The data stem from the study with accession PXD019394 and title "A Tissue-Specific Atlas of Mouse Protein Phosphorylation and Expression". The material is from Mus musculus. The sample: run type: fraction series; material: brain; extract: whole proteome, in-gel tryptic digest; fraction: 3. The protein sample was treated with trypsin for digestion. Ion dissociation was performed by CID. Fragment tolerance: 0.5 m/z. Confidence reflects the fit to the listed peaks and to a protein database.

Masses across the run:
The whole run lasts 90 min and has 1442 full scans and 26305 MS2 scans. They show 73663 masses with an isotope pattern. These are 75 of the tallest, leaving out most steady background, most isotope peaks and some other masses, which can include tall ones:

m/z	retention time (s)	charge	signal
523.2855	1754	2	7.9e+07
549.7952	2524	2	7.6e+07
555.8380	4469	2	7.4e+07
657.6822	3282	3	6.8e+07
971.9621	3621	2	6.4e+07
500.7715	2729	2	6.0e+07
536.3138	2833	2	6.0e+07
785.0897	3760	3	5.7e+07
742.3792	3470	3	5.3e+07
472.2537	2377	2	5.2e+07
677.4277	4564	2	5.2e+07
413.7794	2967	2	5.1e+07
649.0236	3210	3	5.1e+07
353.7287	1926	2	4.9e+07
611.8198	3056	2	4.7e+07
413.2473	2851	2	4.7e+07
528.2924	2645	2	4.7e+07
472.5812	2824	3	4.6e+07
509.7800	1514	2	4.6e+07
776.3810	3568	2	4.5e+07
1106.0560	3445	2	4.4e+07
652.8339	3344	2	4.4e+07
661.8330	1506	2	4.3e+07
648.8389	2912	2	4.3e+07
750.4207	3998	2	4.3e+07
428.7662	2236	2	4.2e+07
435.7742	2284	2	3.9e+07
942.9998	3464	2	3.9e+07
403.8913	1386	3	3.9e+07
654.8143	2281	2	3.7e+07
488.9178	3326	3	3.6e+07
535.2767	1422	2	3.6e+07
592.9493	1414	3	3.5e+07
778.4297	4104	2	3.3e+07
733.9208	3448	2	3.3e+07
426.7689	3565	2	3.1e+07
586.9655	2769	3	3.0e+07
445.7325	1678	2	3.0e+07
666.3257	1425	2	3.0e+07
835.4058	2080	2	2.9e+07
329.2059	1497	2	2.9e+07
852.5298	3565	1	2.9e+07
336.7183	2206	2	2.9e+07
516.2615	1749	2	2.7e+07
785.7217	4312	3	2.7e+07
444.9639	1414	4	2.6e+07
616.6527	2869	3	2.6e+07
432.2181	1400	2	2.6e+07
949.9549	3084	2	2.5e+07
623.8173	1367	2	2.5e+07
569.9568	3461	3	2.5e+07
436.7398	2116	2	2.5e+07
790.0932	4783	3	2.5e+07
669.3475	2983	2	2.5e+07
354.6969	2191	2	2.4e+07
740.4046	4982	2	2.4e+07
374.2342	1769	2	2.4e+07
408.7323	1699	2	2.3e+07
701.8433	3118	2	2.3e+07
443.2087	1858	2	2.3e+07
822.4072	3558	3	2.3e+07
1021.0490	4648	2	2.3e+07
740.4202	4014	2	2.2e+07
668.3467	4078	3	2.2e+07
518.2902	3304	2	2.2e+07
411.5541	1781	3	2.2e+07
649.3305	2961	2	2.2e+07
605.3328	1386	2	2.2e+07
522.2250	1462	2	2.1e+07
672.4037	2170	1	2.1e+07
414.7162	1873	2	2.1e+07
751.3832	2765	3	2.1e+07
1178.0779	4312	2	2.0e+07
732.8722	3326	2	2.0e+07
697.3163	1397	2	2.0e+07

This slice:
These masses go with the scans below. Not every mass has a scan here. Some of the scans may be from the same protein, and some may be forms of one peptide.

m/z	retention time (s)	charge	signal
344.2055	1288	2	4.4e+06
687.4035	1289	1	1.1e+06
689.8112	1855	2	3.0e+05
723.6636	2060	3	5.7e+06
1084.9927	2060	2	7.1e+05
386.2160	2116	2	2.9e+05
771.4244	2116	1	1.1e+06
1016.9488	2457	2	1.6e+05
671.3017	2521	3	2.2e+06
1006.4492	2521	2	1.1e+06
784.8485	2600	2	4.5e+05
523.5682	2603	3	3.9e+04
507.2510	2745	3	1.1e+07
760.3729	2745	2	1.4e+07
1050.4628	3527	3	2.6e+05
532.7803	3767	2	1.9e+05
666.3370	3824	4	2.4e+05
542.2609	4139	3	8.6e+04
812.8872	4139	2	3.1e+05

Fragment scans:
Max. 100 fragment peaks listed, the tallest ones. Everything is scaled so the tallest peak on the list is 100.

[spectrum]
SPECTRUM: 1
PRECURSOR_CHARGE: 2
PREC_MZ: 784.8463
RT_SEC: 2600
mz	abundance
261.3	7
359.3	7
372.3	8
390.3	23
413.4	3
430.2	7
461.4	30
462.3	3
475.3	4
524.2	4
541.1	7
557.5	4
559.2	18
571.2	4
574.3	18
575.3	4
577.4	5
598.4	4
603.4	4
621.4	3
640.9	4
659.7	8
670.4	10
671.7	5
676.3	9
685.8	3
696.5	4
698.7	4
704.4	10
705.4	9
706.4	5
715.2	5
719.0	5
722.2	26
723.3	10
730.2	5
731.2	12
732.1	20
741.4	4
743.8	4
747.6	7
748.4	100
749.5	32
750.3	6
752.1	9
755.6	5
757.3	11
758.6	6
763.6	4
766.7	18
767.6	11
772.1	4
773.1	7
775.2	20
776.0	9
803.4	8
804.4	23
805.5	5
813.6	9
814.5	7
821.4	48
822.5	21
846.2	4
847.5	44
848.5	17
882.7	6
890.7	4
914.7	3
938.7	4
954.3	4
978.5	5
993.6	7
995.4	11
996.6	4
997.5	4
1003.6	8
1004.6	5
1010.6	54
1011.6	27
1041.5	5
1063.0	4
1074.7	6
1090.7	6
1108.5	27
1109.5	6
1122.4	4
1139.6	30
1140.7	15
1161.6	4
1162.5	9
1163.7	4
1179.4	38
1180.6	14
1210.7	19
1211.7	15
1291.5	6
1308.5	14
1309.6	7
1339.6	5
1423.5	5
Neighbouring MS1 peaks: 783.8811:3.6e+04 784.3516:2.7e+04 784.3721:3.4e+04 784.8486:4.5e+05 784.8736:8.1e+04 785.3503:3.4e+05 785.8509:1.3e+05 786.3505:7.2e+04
Potential peptides: {"NDEAEYVC[Propionamide]IAENK": "90%"}
Source protein: Neural cell adhesion molecule 1 (Ncam1, P13595)
Matched peaks: y_2+ = 261.3; y_3+ = 390.3; y_4+ = 461.4; y_5+ = 574.3; y_6+ = 748.4; y_7+ = 847.5; y_8+ = 1010.6; y_9+ = 1139.6; y_10+ = 1210.7; y_11+ = 1339.6; y_11++ = 670.4; b_3+ = 359.3; b_4+ = 430.2; b_5+ = 559.2; b_6+ = 722.2; b_7+ = 821.4; b_8+ = 995.4; b_9+ = 1108.5; b_10+ = 1179.4; b_11+ = 1308.5; y_3-H2O+ = 372.3; b_7-H2O+ = 803.4; b_7-NH3+ = 804.4; b_8-NH3+ = 978.5; b_10-H2O+ = 1161.6; b_10-NH3+ = 1162.5; b_11-NH3+ = 1291.5; y_4+ iso1 = 462.3; y_5+ iso1 = 575.3; b_6+ iso1 = 723.3; y_6+ iso1 = 749.5; b_7-NH3+ iso1 = 805.5; b_7+ iso1 = 822.5; y_7+ iso1 = 848.5; y_8+ iso1 = 1011.6; b_9+ iso1 = 1109.5; y_9+ iso1 = 1140.7; b_10-NH3+ iso1 = 1163.7; b_10+ iso1 = 1180.6; y_10+ iso1 = 1211.7; b_11+ iso1 = 1309.6

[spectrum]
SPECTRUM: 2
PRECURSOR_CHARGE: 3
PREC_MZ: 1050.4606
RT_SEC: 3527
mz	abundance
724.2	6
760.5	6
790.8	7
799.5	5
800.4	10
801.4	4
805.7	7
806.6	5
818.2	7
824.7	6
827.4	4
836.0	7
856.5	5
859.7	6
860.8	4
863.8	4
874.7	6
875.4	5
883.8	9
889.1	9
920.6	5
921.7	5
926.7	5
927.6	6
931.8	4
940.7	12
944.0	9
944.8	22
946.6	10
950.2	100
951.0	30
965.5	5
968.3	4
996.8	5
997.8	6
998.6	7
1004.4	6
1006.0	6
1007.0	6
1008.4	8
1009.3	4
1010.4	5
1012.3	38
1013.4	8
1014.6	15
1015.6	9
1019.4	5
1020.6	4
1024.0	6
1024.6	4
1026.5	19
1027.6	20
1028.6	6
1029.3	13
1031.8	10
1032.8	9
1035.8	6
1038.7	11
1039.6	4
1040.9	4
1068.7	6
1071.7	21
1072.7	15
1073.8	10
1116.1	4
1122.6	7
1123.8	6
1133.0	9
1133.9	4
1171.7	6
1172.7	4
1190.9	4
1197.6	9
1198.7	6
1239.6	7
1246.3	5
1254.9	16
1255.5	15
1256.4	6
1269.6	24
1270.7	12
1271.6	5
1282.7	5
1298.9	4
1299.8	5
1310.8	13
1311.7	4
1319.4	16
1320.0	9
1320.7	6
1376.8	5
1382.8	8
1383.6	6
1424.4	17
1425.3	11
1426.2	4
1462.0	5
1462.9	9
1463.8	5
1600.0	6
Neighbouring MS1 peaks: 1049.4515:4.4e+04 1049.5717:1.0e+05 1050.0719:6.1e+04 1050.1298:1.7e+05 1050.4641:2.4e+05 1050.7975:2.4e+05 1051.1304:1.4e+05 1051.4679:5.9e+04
Potential peptides: {"DGEPIEN[Deamidated]EEEDDEKHIFSDDSSELTIR": "65%", "DGEPIENEEEDDEKHIFSDDSSELTIR as its M+1 isotope": "20%"}
Source protein: Neural cell adhesion molecule 1 (Ncam1, P13595)
Matched peaks for the leading candidate: y_8+ = 920.6; y_10+ = 1122.6; y_11+ = 1269.6; y_12+ = 1382.8; y_15++ = 889.1; y_16++ = 946.6; y_19++ = 1133.0; y_20++ = 1197.6; y_21++ = 1254.9; y_22++ = 1320.0; y_24+++ = 950.2; y_26+++ = 1012.3; y_22-H2O++ = 1310.8; b_17++ or b_9+ = 1014.6; y_10+ iso1 = 1123.8; y_11+ iso1 = 1270.7; y_12+ iso1 = 1383.6

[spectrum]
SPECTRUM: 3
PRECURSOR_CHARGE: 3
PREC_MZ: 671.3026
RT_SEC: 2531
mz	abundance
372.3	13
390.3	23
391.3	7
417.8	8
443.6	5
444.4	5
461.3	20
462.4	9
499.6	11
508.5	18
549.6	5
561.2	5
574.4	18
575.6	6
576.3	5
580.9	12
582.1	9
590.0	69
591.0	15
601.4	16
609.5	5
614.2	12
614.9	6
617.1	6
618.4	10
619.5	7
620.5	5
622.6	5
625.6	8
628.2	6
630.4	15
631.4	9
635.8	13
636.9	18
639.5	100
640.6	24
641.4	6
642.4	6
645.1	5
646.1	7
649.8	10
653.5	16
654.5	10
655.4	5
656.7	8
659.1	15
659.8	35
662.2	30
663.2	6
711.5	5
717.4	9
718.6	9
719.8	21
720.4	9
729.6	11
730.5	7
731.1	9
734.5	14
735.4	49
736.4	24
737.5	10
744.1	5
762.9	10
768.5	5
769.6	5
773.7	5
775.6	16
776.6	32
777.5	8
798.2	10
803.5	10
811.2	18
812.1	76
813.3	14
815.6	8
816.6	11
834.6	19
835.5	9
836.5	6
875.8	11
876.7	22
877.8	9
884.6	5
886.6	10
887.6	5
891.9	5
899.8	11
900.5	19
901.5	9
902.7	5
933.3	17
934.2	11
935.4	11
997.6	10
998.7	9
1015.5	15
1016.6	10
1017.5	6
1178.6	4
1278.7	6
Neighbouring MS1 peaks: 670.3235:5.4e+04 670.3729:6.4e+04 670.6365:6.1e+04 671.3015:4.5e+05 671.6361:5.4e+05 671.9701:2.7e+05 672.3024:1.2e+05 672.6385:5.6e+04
Potential peptides: {"NVDKNDEAEYVC[Carbamidomethyl]IAEN[Deamidated]K": "70%"}
Source protein: Neural cell adhesion molecule 1 (Ncam1, P13595), if the peptide is right
Matched peaks: y_6+ = 735.4; y_7+ = 834.6; y_8+ = 997.6; y_15++ = 899.8; b_7+ = 815.6; b_8+ = 886.6; b_9+ = 1015.5; b_9++ = 508.5; b_10+ = 1178.6; b_10++ = 590.0; b_11++ = 639.5; b_12++ = 719.8; y_6-H2O+ = 717.4; y_8++ or b_9-H2O++ = 499.6; y_6+ iso1 = 736.4; y_7+ iso1 = 835.5; b_8+ iso1 = 887.6; b_9+ iso1 = 1016.6

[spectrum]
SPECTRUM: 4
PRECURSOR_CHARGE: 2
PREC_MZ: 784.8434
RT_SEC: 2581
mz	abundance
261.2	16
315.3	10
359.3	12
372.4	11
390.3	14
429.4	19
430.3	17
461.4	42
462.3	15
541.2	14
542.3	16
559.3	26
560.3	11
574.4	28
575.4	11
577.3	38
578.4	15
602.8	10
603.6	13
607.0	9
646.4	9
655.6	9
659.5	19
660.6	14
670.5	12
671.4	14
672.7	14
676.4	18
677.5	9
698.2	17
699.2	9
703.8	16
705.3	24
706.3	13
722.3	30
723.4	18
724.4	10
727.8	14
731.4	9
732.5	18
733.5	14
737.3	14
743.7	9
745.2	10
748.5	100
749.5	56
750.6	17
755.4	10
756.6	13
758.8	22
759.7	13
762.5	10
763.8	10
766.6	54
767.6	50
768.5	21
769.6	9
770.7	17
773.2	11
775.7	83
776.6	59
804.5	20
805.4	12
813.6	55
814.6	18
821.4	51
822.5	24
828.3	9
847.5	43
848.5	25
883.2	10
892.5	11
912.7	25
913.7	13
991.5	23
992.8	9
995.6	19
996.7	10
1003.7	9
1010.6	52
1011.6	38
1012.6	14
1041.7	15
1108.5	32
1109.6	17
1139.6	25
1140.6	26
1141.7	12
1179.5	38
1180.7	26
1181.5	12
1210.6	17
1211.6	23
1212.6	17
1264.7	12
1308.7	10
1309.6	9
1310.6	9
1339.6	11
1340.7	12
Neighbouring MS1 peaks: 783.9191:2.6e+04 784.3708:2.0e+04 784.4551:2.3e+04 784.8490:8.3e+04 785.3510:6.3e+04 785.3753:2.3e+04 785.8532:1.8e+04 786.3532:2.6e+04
The same precursor as scan 1 and at about the same time. The peaks in common include that scan's y_5+, y_6+, y_7+, y_8+, y_9+, y_10+, y_11+ and y_11++.
Potential peptides: {"NDEAEYVC[Propionamide]IAENK": "75%"}
Source protein: Neural cell adhesion molecule 1 (Ncam1, P13595), if the peptide is right
Matched peaks: y_2+ = 261.2; y_3+ = 390.3; y_4+ = 461.4; y_5+ = 574.4; y_6+ = 748.5; y_7+ = 847.5; y_8+ = 1010.6; y_9+ = 1139.6; y_10+ = 1210.6; y_11+ = 1339.6; y_11++ = 670.5; b_3+ = 359.3; b_5+ = 559.3; b_6+ = 722.3; b_7+ = 821.4; b_9+ = 1108.5; b_10+ = 1179.5; b_11+ = 1308.7; y_6-NH3+ = 731.4; b_5-H2O+ = 541.2; b_5-NH3+ = 542.3; b_6-NH3+ = 705.3; precursor-H2O++ = 775.7; y_4+ iso1 = 462.3; b_5+ iso1 = 560.3; y_5+ iso1 = 575.4; b_6-NH3+ iso1 = 706.3; y_6+ iso1 = 749.5; b_7+ iso1 = 822.5; y_7+ iso1 = 848.5; y_8+ iso1 = 1011.6; b_9+ iso1 = 1109.6; b_10+ iso1 = 1180.7; b_11+ iso1 = 1309.6; y_11+ iso1 = 1340.7

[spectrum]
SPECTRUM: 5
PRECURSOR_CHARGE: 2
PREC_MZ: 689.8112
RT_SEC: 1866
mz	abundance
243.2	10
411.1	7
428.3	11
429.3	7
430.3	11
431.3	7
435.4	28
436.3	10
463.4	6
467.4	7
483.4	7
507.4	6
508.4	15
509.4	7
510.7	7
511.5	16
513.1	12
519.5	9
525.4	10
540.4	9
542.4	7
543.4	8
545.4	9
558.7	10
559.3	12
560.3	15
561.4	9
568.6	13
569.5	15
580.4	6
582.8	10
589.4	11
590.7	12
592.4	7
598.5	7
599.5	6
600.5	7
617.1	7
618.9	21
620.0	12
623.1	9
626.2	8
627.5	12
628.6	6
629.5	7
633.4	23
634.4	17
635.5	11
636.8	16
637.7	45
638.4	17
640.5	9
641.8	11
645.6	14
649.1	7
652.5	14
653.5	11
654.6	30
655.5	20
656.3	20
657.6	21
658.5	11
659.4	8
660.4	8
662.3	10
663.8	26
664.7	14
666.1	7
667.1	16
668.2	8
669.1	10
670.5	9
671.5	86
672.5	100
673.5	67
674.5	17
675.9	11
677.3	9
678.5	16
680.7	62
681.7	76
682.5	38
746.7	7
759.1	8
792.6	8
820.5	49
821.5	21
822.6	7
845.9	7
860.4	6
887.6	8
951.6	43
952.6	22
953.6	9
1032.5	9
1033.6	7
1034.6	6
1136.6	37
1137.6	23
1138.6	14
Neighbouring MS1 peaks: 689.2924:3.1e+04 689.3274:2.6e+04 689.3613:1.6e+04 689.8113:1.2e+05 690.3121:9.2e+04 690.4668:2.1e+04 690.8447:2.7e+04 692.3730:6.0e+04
Potential peptides: {"LEGQMGEDGN[Deamidated]SIK": "40%"}
Source protein: Neural cell adhesion molecule 1 (Ncam1, P13595), if the peptide is right
Matched peaks: y_5+ = 519.5; y_8+ = 820.5; y_9+ = 951.6; y_10++ = 540.4; y_11+ = 1136.6; y_12++ = 633.4; b_2+ = 243.2; b_4+ = 428.3; b_5+ = 559.3; b_8+ = 860.4; b_10+ = 1032.5; b_5-NH3+ = 542.4; b_6-H2O+ = 598.5; precursor-H2O++ = 680.7; precursor-NH3++ = 681.7; y_8+ iso1 = 821.5; y_9+ iso1 = 952.6; b_10+ iso1 = 1033.6; y_11+ iso1 = 1137.6

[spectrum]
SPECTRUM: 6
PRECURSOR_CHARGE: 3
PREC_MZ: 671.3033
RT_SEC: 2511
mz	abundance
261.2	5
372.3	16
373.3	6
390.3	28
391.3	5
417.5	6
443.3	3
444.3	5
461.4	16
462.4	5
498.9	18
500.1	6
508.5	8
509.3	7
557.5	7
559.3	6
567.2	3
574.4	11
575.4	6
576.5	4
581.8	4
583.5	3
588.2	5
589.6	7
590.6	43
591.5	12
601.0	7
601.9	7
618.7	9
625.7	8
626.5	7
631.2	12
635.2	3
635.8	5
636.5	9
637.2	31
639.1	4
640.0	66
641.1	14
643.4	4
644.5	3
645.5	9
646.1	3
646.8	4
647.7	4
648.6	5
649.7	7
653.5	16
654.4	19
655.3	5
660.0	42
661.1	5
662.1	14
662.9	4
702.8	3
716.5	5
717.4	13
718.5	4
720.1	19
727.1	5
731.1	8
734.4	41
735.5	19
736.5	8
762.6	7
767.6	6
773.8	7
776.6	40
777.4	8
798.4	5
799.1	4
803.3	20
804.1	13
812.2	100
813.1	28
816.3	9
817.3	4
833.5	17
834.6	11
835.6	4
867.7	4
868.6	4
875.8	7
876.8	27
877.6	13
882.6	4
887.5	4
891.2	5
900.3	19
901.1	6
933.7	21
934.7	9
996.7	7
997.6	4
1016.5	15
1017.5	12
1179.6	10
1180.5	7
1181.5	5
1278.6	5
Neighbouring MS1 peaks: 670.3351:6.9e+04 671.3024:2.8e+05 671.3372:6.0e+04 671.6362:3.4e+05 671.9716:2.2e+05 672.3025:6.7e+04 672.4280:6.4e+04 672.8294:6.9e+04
Compared with scan 1, this peptide measures about 443.21 Da heavier. Shared peaks include that scan's y_2+, y_3+, y_4+ and y_5+.
Potential peptides: {"NVDKN[Deamidated]DEAEYVC[Carbamidomethyl]IAENK": "55%", "N[Deamidated]VDKNDEAEYVC[Carbamidomethyl]IAENK": "40%"}
Too few site-determining ions to place the modification firmly.
Source protein: Neural cell adhesion molecule 1 (Ncam1, P13595)
Matched peaks for the leading candidate: y_2+ = 261.2; y_3+ = 390.3; y_4+ = 461.4; y_5+ = 574.4; y_6+ = 734.4; y_7+ = 833.5; y_8+ = 996.7; y_8++ = 498.9; y_15++ = 900.3; b_7+ = 816.3; b_8+ = 887.5; b_9+ = 1016.5; b_10+ = 1179.6; b_10++ = 590.6; b_11+ = 1278.6; b_11++ = 640.0; b_12++ = 720.1; b_13++ = 776.6; b_14++ = 812.2; b_15++ = 876.8; b_16++ = 933.7; y_3-H2O+ = 372.3; y_4-H2O+ = 443.3; y_6-NH3+ = 717.4; y_11-H2O++ = 654.4; y_3+ iso1 = 391.3; y_4+ iso1 = 462.4; y_6-NH3+ iso1 = 718.5; y_6+ iso1 = 735.5; b_7+ iso1 = 817.3; y_7+ iso1 = 834.6; y_8+ iso1 = 997.6; b_9+ iso1 = 1017.5; b_10+ iso1 = 1180.5

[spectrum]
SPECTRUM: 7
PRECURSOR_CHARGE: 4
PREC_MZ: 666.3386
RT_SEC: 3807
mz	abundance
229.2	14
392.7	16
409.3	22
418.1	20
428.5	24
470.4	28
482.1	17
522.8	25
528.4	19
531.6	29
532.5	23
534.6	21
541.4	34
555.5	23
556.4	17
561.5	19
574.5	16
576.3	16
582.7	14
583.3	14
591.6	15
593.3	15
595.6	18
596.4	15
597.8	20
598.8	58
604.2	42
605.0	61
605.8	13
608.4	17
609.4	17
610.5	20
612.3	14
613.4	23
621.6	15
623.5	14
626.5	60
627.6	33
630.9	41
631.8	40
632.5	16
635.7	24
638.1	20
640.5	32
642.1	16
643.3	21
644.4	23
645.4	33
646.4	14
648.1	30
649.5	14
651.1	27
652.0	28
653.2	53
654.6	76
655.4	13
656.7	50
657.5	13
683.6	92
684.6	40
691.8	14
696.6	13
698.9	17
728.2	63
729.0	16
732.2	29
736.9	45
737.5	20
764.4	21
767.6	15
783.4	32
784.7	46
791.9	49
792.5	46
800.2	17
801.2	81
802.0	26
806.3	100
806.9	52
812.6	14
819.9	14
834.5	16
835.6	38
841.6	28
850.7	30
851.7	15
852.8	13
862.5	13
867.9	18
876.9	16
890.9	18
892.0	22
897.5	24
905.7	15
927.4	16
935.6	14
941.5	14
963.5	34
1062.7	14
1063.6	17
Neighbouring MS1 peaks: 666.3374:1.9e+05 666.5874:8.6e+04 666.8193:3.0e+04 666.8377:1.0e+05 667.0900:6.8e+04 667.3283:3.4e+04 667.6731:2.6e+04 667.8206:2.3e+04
Potential peptides: {"VEPYSSTAQVQFDEPEATGGVPILK": "99%"}
Source protein: Neural cell adhesion molecule 1 (Ncam1, P13595)
Matched peaks: y_4+ = 470.4; y_6+ = 626.5; y_7+ = 683.6; y_8+ = 784.7; y_11++ = 541.4; y_14++ = 736.9; y_15++ = 801.2; y_16++ = 850.7; b_2+ = 229.2; b_5+ = 576.3; b_7+ = 764.4; b_8+ = 835.6; b_9+ = 963.5; b_10+ = 1062.7; b_6-H2O+ = 645.4; y_6+ iso1 = 627.6; b_6-H2O+ iso1 = 646.4; y_7+ iso1 = 684.6

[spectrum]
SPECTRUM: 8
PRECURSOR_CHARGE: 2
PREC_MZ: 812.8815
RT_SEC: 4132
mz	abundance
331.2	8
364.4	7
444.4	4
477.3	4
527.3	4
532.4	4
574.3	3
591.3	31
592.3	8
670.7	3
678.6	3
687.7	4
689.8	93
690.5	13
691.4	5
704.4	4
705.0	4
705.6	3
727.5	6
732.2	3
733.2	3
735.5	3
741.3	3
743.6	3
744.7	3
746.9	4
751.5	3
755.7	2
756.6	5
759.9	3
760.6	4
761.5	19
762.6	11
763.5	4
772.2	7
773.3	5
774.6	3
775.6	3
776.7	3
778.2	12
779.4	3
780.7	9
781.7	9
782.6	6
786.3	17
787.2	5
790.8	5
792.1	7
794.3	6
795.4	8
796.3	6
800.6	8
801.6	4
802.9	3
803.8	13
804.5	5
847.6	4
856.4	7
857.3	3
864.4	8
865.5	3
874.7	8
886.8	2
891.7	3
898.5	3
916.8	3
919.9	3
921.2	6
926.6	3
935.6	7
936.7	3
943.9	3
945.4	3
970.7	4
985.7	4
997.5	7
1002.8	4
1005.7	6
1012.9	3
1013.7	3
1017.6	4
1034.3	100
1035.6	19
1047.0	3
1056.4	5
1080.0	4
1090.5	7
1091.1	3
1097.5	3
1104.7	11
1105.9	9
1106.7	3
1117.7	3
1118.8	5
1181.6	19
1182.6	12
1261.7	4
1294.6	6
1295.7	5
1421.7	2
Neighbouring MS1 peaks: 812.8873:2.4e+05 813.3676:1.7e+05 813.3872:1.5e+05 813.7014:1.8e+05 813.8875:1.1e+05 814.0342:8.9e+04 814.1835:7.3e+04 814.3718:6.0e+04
Potential peptides: {"C[Carbamidomethyl]GLLM[Oxidation]C[Carbamidomethyl]IAVNLC[Carbamidomethyl]GK": "90%"}
Source protein: Neural cell adhesion molecule 1 (Ncam1, P13595)
Matched peaks: y_3+ = 364.4; y_4+ = 477.3; y_6+ = 690.5; y_7+ = 761.5; y_8+ = 874.7; y_10+ = 1181.6; y_11+ = 1294.6; b_3+ = 331.2; b_4+ = 444.4; b_6+ = 751.5; b_7+ = 864.4; b_8+ = 935.6; b_11+ = 1261.7; b_12+ = 1421.7; y_5+ or b_5+ = 591.3; y_9+ or b_9+ = 1034.3; precursor-H2O++ = 803.8; y_6+ iso1 = 691.4; y_7+ iso1 = 762.6; b_7+ iso1 = 865.5; b_8+ iso1 = 936.7; y_10+ iso1 = 1182.6; y_11+ iso1 = 1295.7

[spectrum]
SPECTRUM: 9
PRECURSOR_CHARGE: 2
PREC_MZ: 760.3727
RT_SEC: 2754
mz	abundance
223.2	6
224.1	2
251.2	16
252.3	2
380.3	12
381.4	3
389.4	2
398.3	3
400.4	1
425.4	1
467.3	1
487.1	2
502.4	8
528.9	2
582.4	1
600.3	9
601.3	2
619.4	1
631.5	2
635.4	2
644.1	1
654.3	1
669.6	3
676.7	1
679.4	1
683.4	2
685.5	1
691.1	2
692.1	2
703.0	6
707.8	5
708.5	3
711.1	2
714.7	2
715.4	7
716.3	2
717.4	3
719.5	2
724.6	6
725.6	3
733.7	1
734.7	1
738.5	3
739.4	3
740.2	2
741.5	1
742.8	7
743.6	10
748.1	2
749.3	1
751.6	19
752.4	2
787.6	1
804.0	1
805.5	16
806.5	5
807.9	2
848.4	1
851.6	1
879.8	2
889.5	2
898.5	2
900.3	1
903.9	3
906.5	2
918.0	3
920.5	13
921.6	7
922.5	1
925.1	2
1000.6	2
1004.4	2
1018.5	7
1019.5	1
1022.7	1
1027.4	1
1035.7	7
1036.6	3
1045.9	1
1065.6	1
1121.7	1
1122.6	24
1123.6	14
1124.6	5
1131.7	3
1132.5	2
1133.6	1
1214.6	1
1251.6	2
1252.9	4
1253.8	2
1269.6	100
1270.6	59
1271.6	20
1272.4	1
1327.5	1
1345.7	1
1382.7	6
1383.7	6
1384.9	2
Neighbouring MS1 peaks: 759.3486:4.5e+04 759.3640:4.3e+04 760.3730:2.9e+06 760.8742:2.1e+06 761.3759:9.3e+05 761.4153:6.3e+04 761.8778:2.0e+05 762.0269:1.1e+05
Potential peptides: {"HIFSDDSSELTIR": "99%"}
Source protein: Neural cell adhesion molecule 1 (Ncam1, P13595)
Matched peaks: y_3+ = 389.4; y_4+ = 502.4; y_5+ = 631.5; y_7+ = 805.5; y_8+ = 920.5; y_9+ = 1035.7; y_10+ = 1122.6; y_11+ = 1269.6; y_12+ = 1382.7; b_2+ = 251.2; b_3+ = 398.3; b_5+ = 600.3; b_6+ = 715.4; b_10+ = 1131.7; b_3-H2O+ = 380.3; b_9-H2O+ = 1000.6; a_2+ = 223.2; precursor-H2O++ = 751.6; b_3-H2O+ iso1 = 381.4; b_5+ iso1 = 601.3; b_6+ iso1 = 716.3; y_7+ iso1 = 806.5; y_8+ iso1 = 921.6; y_9+ iso1 = 1036.6; y_10+ iso1 = 1123.6; y_11+ iso1 = 1270.6; y_12+ iso1 = 1383.7

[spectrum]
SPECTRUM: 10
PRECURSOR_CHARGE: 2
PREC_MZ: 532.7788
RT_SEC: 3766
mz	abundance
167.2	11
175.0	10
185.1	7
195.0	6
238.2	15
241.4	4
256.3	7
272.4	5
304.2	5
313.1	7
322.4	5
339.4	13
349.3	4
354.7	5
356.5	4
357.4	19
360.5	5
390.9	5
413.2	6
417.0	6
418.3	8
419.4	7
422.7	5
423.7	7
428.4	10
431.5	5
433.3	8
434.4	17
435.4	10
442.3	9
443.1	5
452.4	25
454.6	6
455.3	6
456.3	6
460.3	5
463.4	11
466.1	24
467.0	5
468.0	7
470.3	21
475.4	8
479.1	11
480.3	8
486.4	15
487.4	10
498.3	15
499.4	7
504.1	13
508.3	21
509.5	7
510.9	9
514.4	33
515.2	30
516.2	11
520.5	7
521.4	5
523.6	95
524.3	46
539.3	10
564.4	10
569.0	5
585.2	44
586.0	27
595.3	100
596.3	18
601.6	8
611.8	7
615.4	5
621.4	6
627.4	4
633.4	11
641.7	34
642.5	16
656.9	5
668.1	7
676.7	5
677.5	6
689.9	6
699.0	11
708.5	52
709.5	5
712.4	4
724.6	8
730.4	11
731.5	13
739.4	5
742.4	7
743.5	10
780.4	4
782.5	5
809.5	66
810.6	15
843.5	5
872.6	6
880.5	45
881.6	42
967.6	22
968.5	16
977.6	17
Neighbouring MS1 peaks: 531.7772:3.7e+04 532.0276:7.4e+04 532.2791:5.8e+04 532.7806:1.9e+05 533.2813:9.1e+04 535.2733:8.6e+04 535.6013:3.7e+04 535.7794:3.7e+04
Potential peptides: {"PSATISWFR": "99%"}
Source protein: Neural cell adhesion molecule 1 (Ncam1, P13595)
Matched peaks: y_1+ = 175.0; y_2+ = 322.4; y_3+ = 508.3; y_4+ = 595.3; y_5+ = 708.5; y_6+ = 809.5; y_7+ = 880.5; y_8+ = 967.6; b_2+ = 185.1; b_3+ = 256.3; b_4+ = 357.4; b_5+ = 470.3; b_7+ = 743.5; y_2-H2O+ = 304.2; b_2-H2O+ = 167.2; b_3-H2O+ = 238.2; b_4-H2O+ = 339.4; b_5-H2O+ = 452.4; b_6-H2O+ = 539.3; b_8-H2O+ = 872.6; precursor-H2O++ = 523.6; y_4+ iso1 = 596.3; y_5+ iso1 = 709.5; y_6+ iso1 = 810.6; y_8+ iso1 = 968.5

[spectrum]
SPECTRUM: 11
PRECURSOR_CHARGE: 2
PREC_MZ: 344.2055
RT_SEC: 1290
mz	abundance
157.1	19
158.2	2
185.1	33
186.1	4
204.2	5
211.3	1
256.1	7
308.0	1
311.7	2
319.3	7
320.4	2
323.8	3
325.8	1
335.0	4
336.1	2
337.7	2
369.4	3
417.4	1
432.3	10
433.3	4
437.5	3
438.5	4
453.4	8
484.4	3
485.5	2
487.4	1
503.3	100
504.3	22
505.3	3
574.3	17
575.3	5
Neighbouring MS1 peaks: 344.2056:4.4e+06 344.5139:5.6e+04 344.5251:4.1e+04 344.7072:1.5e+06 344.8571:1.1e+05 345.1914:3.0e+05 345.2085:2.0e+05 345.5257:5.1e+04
Potential peptides: {"LAALN[Deamidated]GK": "90%", "ALAVEGK": "10%"}
The fragments do not clearly separate these candidates.
Source protein: Neural cell adhesion molecule 1 (Ncam1, P13595)
Matched peaks for the leading candidate: y_2+ = 204.2; y_3+ = 319.3; y_4+ = 432.3; y_5+ = 503.3; y_6+ = 574.3; b_2+ = 185.1; b_3+ = 256.1; b_4+ = 369.4; b_5+ = 484.4; a_2+ = 157.1; y_4+ iso1 = 433.3; y_5+ iso1 = 504.3; y_6+ iso1 = 575.3

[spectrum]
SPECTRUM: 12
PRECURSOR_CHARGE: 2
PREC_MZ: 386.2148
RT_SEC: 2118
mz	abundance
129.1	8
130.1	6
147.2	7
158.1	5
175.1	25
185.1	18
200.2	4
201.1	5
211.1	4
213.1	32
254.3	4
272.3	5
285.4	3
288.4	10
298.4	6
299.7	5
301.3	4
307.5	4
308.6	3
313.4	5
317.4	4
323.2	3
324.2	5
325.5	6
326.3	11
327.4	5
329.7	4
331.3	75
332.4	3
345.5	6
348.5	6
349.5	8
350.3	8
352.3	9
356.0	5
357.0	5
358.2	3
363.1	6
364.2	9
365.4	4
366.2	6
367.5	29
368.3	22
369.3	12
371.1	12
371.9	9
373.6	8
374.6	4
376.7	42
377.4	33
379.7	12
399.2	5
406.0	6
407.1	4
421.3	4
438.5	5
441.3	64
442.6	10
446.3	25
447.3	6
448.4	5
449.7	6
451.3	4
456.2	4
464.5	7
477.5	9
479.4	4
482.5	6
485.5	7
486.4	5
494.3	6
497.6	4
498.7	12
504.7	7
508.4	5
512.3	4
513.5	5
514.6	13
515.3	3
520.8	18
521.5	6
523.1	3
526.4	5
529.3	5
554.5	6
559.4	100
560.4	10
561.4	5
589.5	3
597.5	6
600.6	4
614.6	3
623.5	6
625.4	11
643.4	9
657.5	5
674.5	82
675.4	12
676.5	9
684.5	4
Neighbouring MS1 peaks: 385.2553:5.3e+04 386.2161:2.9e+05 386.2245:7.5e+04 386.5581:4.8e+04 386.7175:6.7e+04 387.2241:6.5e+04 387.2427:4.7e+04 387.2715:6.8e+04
Potential peptides: {"PDIDLAK": "99%"}
Source protein: Neural cell adhesion molecule 1 (Ncam1, P13595)
Matched peaks: y_1+ = 147.2; y_3+ = 331.3; y_4+ = 446.3; y_5+ = 559.4; y_6+ = 674.5; b_2+ = 213.1; b_3+ = 326.3; b_4+ = 441.3; b_6+ = 625.4; y_1-H2O+ = 129.1; y_2-H2O+ = 200.2; a_2+ = 185.1; y_4+ iso1 = 447.3; y_5+ iso1 = 560.4; y_6+ iso1 = 675.4

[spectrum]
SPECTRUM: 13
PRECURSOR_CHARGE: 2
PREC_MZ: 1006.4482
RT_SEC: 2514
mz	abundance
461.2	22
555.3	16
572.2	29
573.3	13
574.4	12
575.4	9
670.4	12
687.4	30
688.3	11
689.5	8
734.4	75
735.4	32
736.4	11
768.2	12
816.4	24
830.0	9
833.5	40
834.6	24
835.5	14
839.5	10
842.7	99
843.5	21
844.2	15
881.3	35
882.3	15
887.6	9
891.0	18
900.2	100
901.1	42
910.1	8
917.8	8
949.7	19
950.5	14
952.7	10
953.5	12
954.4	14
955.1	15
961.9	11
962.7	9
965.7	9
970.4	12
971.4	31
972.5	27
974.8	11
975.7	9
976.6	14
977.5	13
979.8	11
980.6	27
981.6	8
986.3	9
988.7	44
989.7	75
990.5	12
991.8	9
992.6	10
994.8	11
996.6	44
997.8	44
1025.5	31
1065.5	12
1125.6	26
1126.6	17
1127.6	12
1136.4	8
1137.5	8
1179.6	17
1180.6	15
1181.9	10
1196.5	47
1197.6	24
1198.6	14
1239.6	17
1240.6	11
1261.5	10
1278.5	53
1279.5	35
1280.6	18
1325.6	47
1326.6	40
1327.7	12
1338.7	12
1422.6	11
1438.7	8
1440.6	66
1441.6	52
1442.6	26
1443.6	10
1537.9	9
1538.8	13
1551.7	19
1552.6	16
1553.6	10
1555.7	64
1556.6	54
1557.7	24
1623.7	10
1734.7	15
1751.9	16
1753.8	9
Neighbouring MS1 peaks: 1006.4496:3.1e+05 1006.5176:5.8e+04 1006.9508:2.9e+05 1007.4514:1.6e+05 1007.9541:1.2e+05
Relative to scan 1, the neutral mass is about 443.20 Da heavier. Recurring here: scan 1's y_4+. Moved by the same mass: that scan's b_8+ to 1438.7 (b_12+ here), b_9+ to 1551.7 (b_13+ here), b_11+ to 1751.9 (b_15+ here), y_3+ to 833.5 (y_7+ here).
Potential peptides: {"NVDKN[Deamidated]DEAEYVC[Carbamidomethyl]IAENK": "99%"}
Source protein: Neural cell adhesion molecule 1 (Ncam1, P13595)
Matched peaks: y_4+ = 461.2; y_6+ = 734.4; y_7+ = 833.5; y_8+ = 996.6; y_9+ = 1125.6; y_10+ = 1196.5; y_11+ = 1325.6; y_12+ = 1440.6; y_13+ = 1555.7; y_14++ = 842.7; y_15++ = 900.2; y_16++ = 949.7; b_5+ = 572.2; b_6+ = 687.4; b_7+ = 816.4; b_8+ = 887.6; b_11+ = 1278.5; b_12+ = 1438.7; b_13+ = 1551.7; b_15+ = 1751.9; y_12-H2O+ = 1422.6; b_5-NH3+ = 555.3; b_6-NH3+ = 670.4; b_11-NH3+ = 1261.5; b_15-NH3+ = 1734.7; b_10+ or y_10-NH3+ = 1179.6; precursor-H2O++ = 997.8; b_5+ iso1 = 573.3; b_6+ iso1 = 688.3; y_6+ iso1 = 735.4; y_7+ iso1 = 834.6; y_9+ iso1 = 1126.6; y_10+ iso1 = 1197.6; b_11+ iso1 = 1279.5; y_11+ iso1 = 1326.6; y_12+ iso1 = 1441.6; b_13+ iso1 = 1552.6; y_13+ iso1 = 1556.6

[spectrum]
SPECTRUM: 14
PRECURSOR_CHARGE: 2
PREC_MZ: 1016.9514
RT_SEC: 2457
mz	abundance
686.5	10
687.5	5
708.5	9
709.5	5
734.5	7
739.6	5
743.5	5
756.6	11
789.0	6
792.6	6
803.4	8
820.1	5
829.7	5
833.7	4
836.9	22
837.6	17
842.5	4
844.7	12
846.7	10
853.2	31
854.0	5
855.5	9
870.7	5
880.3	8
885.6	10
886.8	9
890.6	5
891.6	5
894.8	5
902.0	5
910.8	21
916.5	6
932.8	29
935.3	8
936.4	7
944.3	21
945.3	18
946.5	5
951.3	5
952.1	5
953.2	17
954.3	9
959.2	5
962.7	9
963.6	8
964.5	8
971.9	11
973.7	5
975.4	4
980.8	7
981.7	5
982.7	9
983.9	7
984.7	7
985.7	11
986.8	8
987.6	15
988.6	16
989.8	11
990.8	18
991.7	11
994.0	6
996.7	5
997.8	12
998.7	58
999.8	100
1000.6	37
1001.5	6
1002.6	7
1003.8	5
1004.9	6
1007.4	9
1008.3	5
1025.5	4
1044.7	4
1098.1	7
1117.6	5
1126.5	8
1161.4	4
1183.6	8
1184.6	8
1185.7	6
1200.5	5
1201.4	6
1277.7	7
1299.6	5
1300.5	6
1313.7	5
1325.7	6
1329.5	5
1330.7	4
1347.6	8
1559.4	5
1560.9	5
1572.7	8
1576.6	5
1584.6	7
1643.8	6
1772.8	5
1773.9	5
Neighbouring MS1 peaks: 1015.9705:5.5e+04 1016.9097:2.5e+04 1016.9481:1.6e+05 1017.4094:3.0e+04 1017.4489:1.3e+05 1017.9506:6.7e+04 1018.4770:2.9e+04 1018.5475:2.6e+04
Relative to scan 13, this peptide measures about 21.01 Da heavier. The peaks in common include scan 13's y_6+. Moved by the same mass, divided by the ion's charge: scan 13's b_11+ to 1299.6, b_13+ to 1572.7, b_15+ to 1772.8, y_13+ to 1576.6, y_14++ to 853.2.
Potential peptides: {"NVDKNDEAEYVC[Carbamidomethyl]IAENK, carrying a sodium ion in place of a proton (+21.982 Da) at an undetermined site": "90%"}
Source protein: Neural cell adhesion molecule 1 (Ncam1, P13595)
Matched peaks: y_6+ = 734.5; y_11+ = 1347.6; y_13+ = 1576.6; y_14++ = 853.2; b_6+ = 686.5; b_11+ = 1299.6; b_13+ = 1572.7; b_14+ = 1643.8; b_15+ = 1772.8; y_10-NH3+ = 1201.4; y_11-H2O+ = 1329.5; b_10-NH3+ = 1183.6; b_6+ iso1 = 687.5; b_15+ iso1 = 1773.9

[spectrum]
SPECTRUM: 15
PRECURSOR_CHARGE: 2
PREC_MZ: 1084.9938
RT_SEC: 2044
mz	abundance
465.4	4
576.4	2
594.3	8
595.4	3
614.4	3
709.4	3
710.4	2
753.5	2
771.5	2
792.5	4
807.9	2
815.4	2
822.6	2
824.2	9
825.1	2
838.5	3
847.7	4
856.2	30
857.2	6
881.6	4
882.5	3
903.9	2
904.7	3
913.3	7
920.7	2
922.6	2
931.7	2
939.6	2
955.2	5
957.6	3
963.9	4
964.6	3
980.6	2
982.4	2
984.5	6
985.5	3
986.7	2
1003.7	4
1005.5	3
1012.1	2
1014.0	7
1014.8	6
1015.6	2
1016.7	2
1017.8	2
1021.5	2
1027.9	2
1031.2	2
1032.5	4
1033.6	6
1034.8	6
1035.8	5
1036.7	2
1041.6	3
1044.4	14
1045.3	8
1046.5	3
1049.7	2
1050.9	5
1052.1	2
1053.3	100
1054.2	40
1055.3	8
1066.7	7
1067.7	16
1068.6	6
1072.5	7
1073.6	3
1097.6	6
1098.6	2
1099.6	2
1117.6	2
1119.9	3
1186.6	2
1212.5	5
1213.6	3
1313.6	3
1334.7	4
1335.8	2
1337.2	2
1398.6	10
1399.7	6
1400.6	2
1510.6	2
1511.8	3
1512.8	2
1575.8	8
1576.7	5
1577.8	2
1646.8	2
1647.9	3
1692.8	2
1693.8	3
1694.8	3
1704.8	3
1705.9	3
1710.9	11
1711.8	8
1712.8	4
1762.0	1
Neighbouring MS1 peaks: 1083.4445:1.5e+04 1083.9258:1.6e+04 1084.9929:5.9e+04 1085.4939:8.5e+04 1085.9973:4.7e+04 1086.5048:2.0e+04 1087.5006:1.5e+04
Potential peptides: {"AATTNPSQGEDLKM[Oxidation]DEGNFK": "99%"}
Source protein: Neural cell adhesion molecule 1 (Ncam1, P13595)
Matched peaks: y_4+ = 465.4; y_5+ = 594.3; y_6+ = 709.4; y_8+ = 984.5; y_9+ = 1097.6; y_10+ = 1212.5; y_12+ = 1398.6; y_15+ = 1710.9; y_15++ = 856.2; y_18++ = 1014.0; b_8+ = 771.5; b_10+ = 957.6; b_11+ = 1072.5; b_13+ = 1313.6; b_15+ = 1575.8; b_16+ = 1704.8; y_5-H2O+ = 576.4; y_15-H2O+ = 1692.8; y_15-NH3+ = 1693.8; y_5+ iso1 = 595.4; y_6+ iso1 = 710.4; y_8+ iso1 = 985.5; b_11+ iso1 = 1073.6; y_9+ iso1 = 1098.6; y_10+ iso1 = 1213.6; y_12+ iso1 = 1399.7; b_15+ iso1 = 1576.7; y_15-NH3+ iso1 = 1694.8; b_16+ iso1 = 1705.9; y_15+ iso1 = 1711.8

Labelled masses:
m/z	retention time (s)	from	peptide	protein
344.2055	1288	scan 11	LAALN[Deamidated]GK	Ncam1
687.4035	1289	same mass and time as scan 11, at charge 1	LAALN[Deamidated]GK	Ncam1
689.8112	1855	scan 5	LEGQMGEDGN[Deamidated]SIK (only a guess)	Ncam1, if the peptide is right
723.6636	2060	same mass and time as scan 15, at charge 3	AATTNPSQGEDLKM[Oxidation]DEGNFK	Ncam1
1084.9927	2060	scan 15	AATTNPSQGEDLKM[Oxidation]DEGNFK	Ncam1
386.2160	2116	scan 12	PDIDLAK	Ncam1
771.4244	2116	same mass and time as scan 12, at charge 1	PDIDLAK	Ncam1
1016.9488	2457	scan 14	NVDKNDEAEYVC[Carbamidomethyl]IAENK with a sodium ion in place of a proton (+21.982 Da) (unlocalised)	Ncam1
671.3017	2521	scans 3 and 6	NVDKNDEAEYVC[Carbamidomethyl]IAEN[Deamidated]K (uncertain)	Ncam1, if the peptide is right
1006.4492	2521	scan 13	NVDKN[Deamidated]DEAEYVC[Carbamidomethyl]IAENK	Ncam1
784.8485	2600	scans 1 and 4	NDEAEYVC[Propionamide]IAENK	Ncam1
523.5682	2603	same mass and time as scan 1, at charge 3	NDEAEYVC[Propionamide]IAENK	Ncam1
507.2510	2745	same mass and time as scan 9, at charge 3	HIFSDDSSELTIR	Ncam1
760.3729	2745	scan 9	HIFSDDSSELTIR	Ncam1
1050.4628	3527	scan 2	DGEPIEN[Deamidated]EEEDDEKHIFSDDSSELTIR (modification uncertain)	Ncam1
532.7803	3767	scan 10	PSATISWFR	Ncam1
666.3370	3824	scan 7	VEPYSSTAQVQFDEPEATGGVPILK	Ncam1
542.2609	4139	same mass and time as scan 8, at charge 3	C[Carbamidomethyl]GLLM[Oxidation]C[Carbamidomethyl]IAVNLC[Carbamidomethyl]GK	Ncam1
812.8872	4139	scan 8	C[Carbamidomethyl]GLLM[Oxidation]C[Carbamidomethyl]IAVNLC[Carbamidomethyl]GK	Ncam1

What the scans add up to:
- Scans 1, 2, 6, 7, 8, 9, 10, 11, 12, 13, 14 and 15: 10 peptides of Neural cell adhesion molecule 1 (Ncam1, P13595). These scans cover residues 250-293, 433-441, 509-533, 577-583, 739-752, 1010-1029 and 1031-1037 of its 1115 residues. Scans 3, 4 and 5 may belong here too.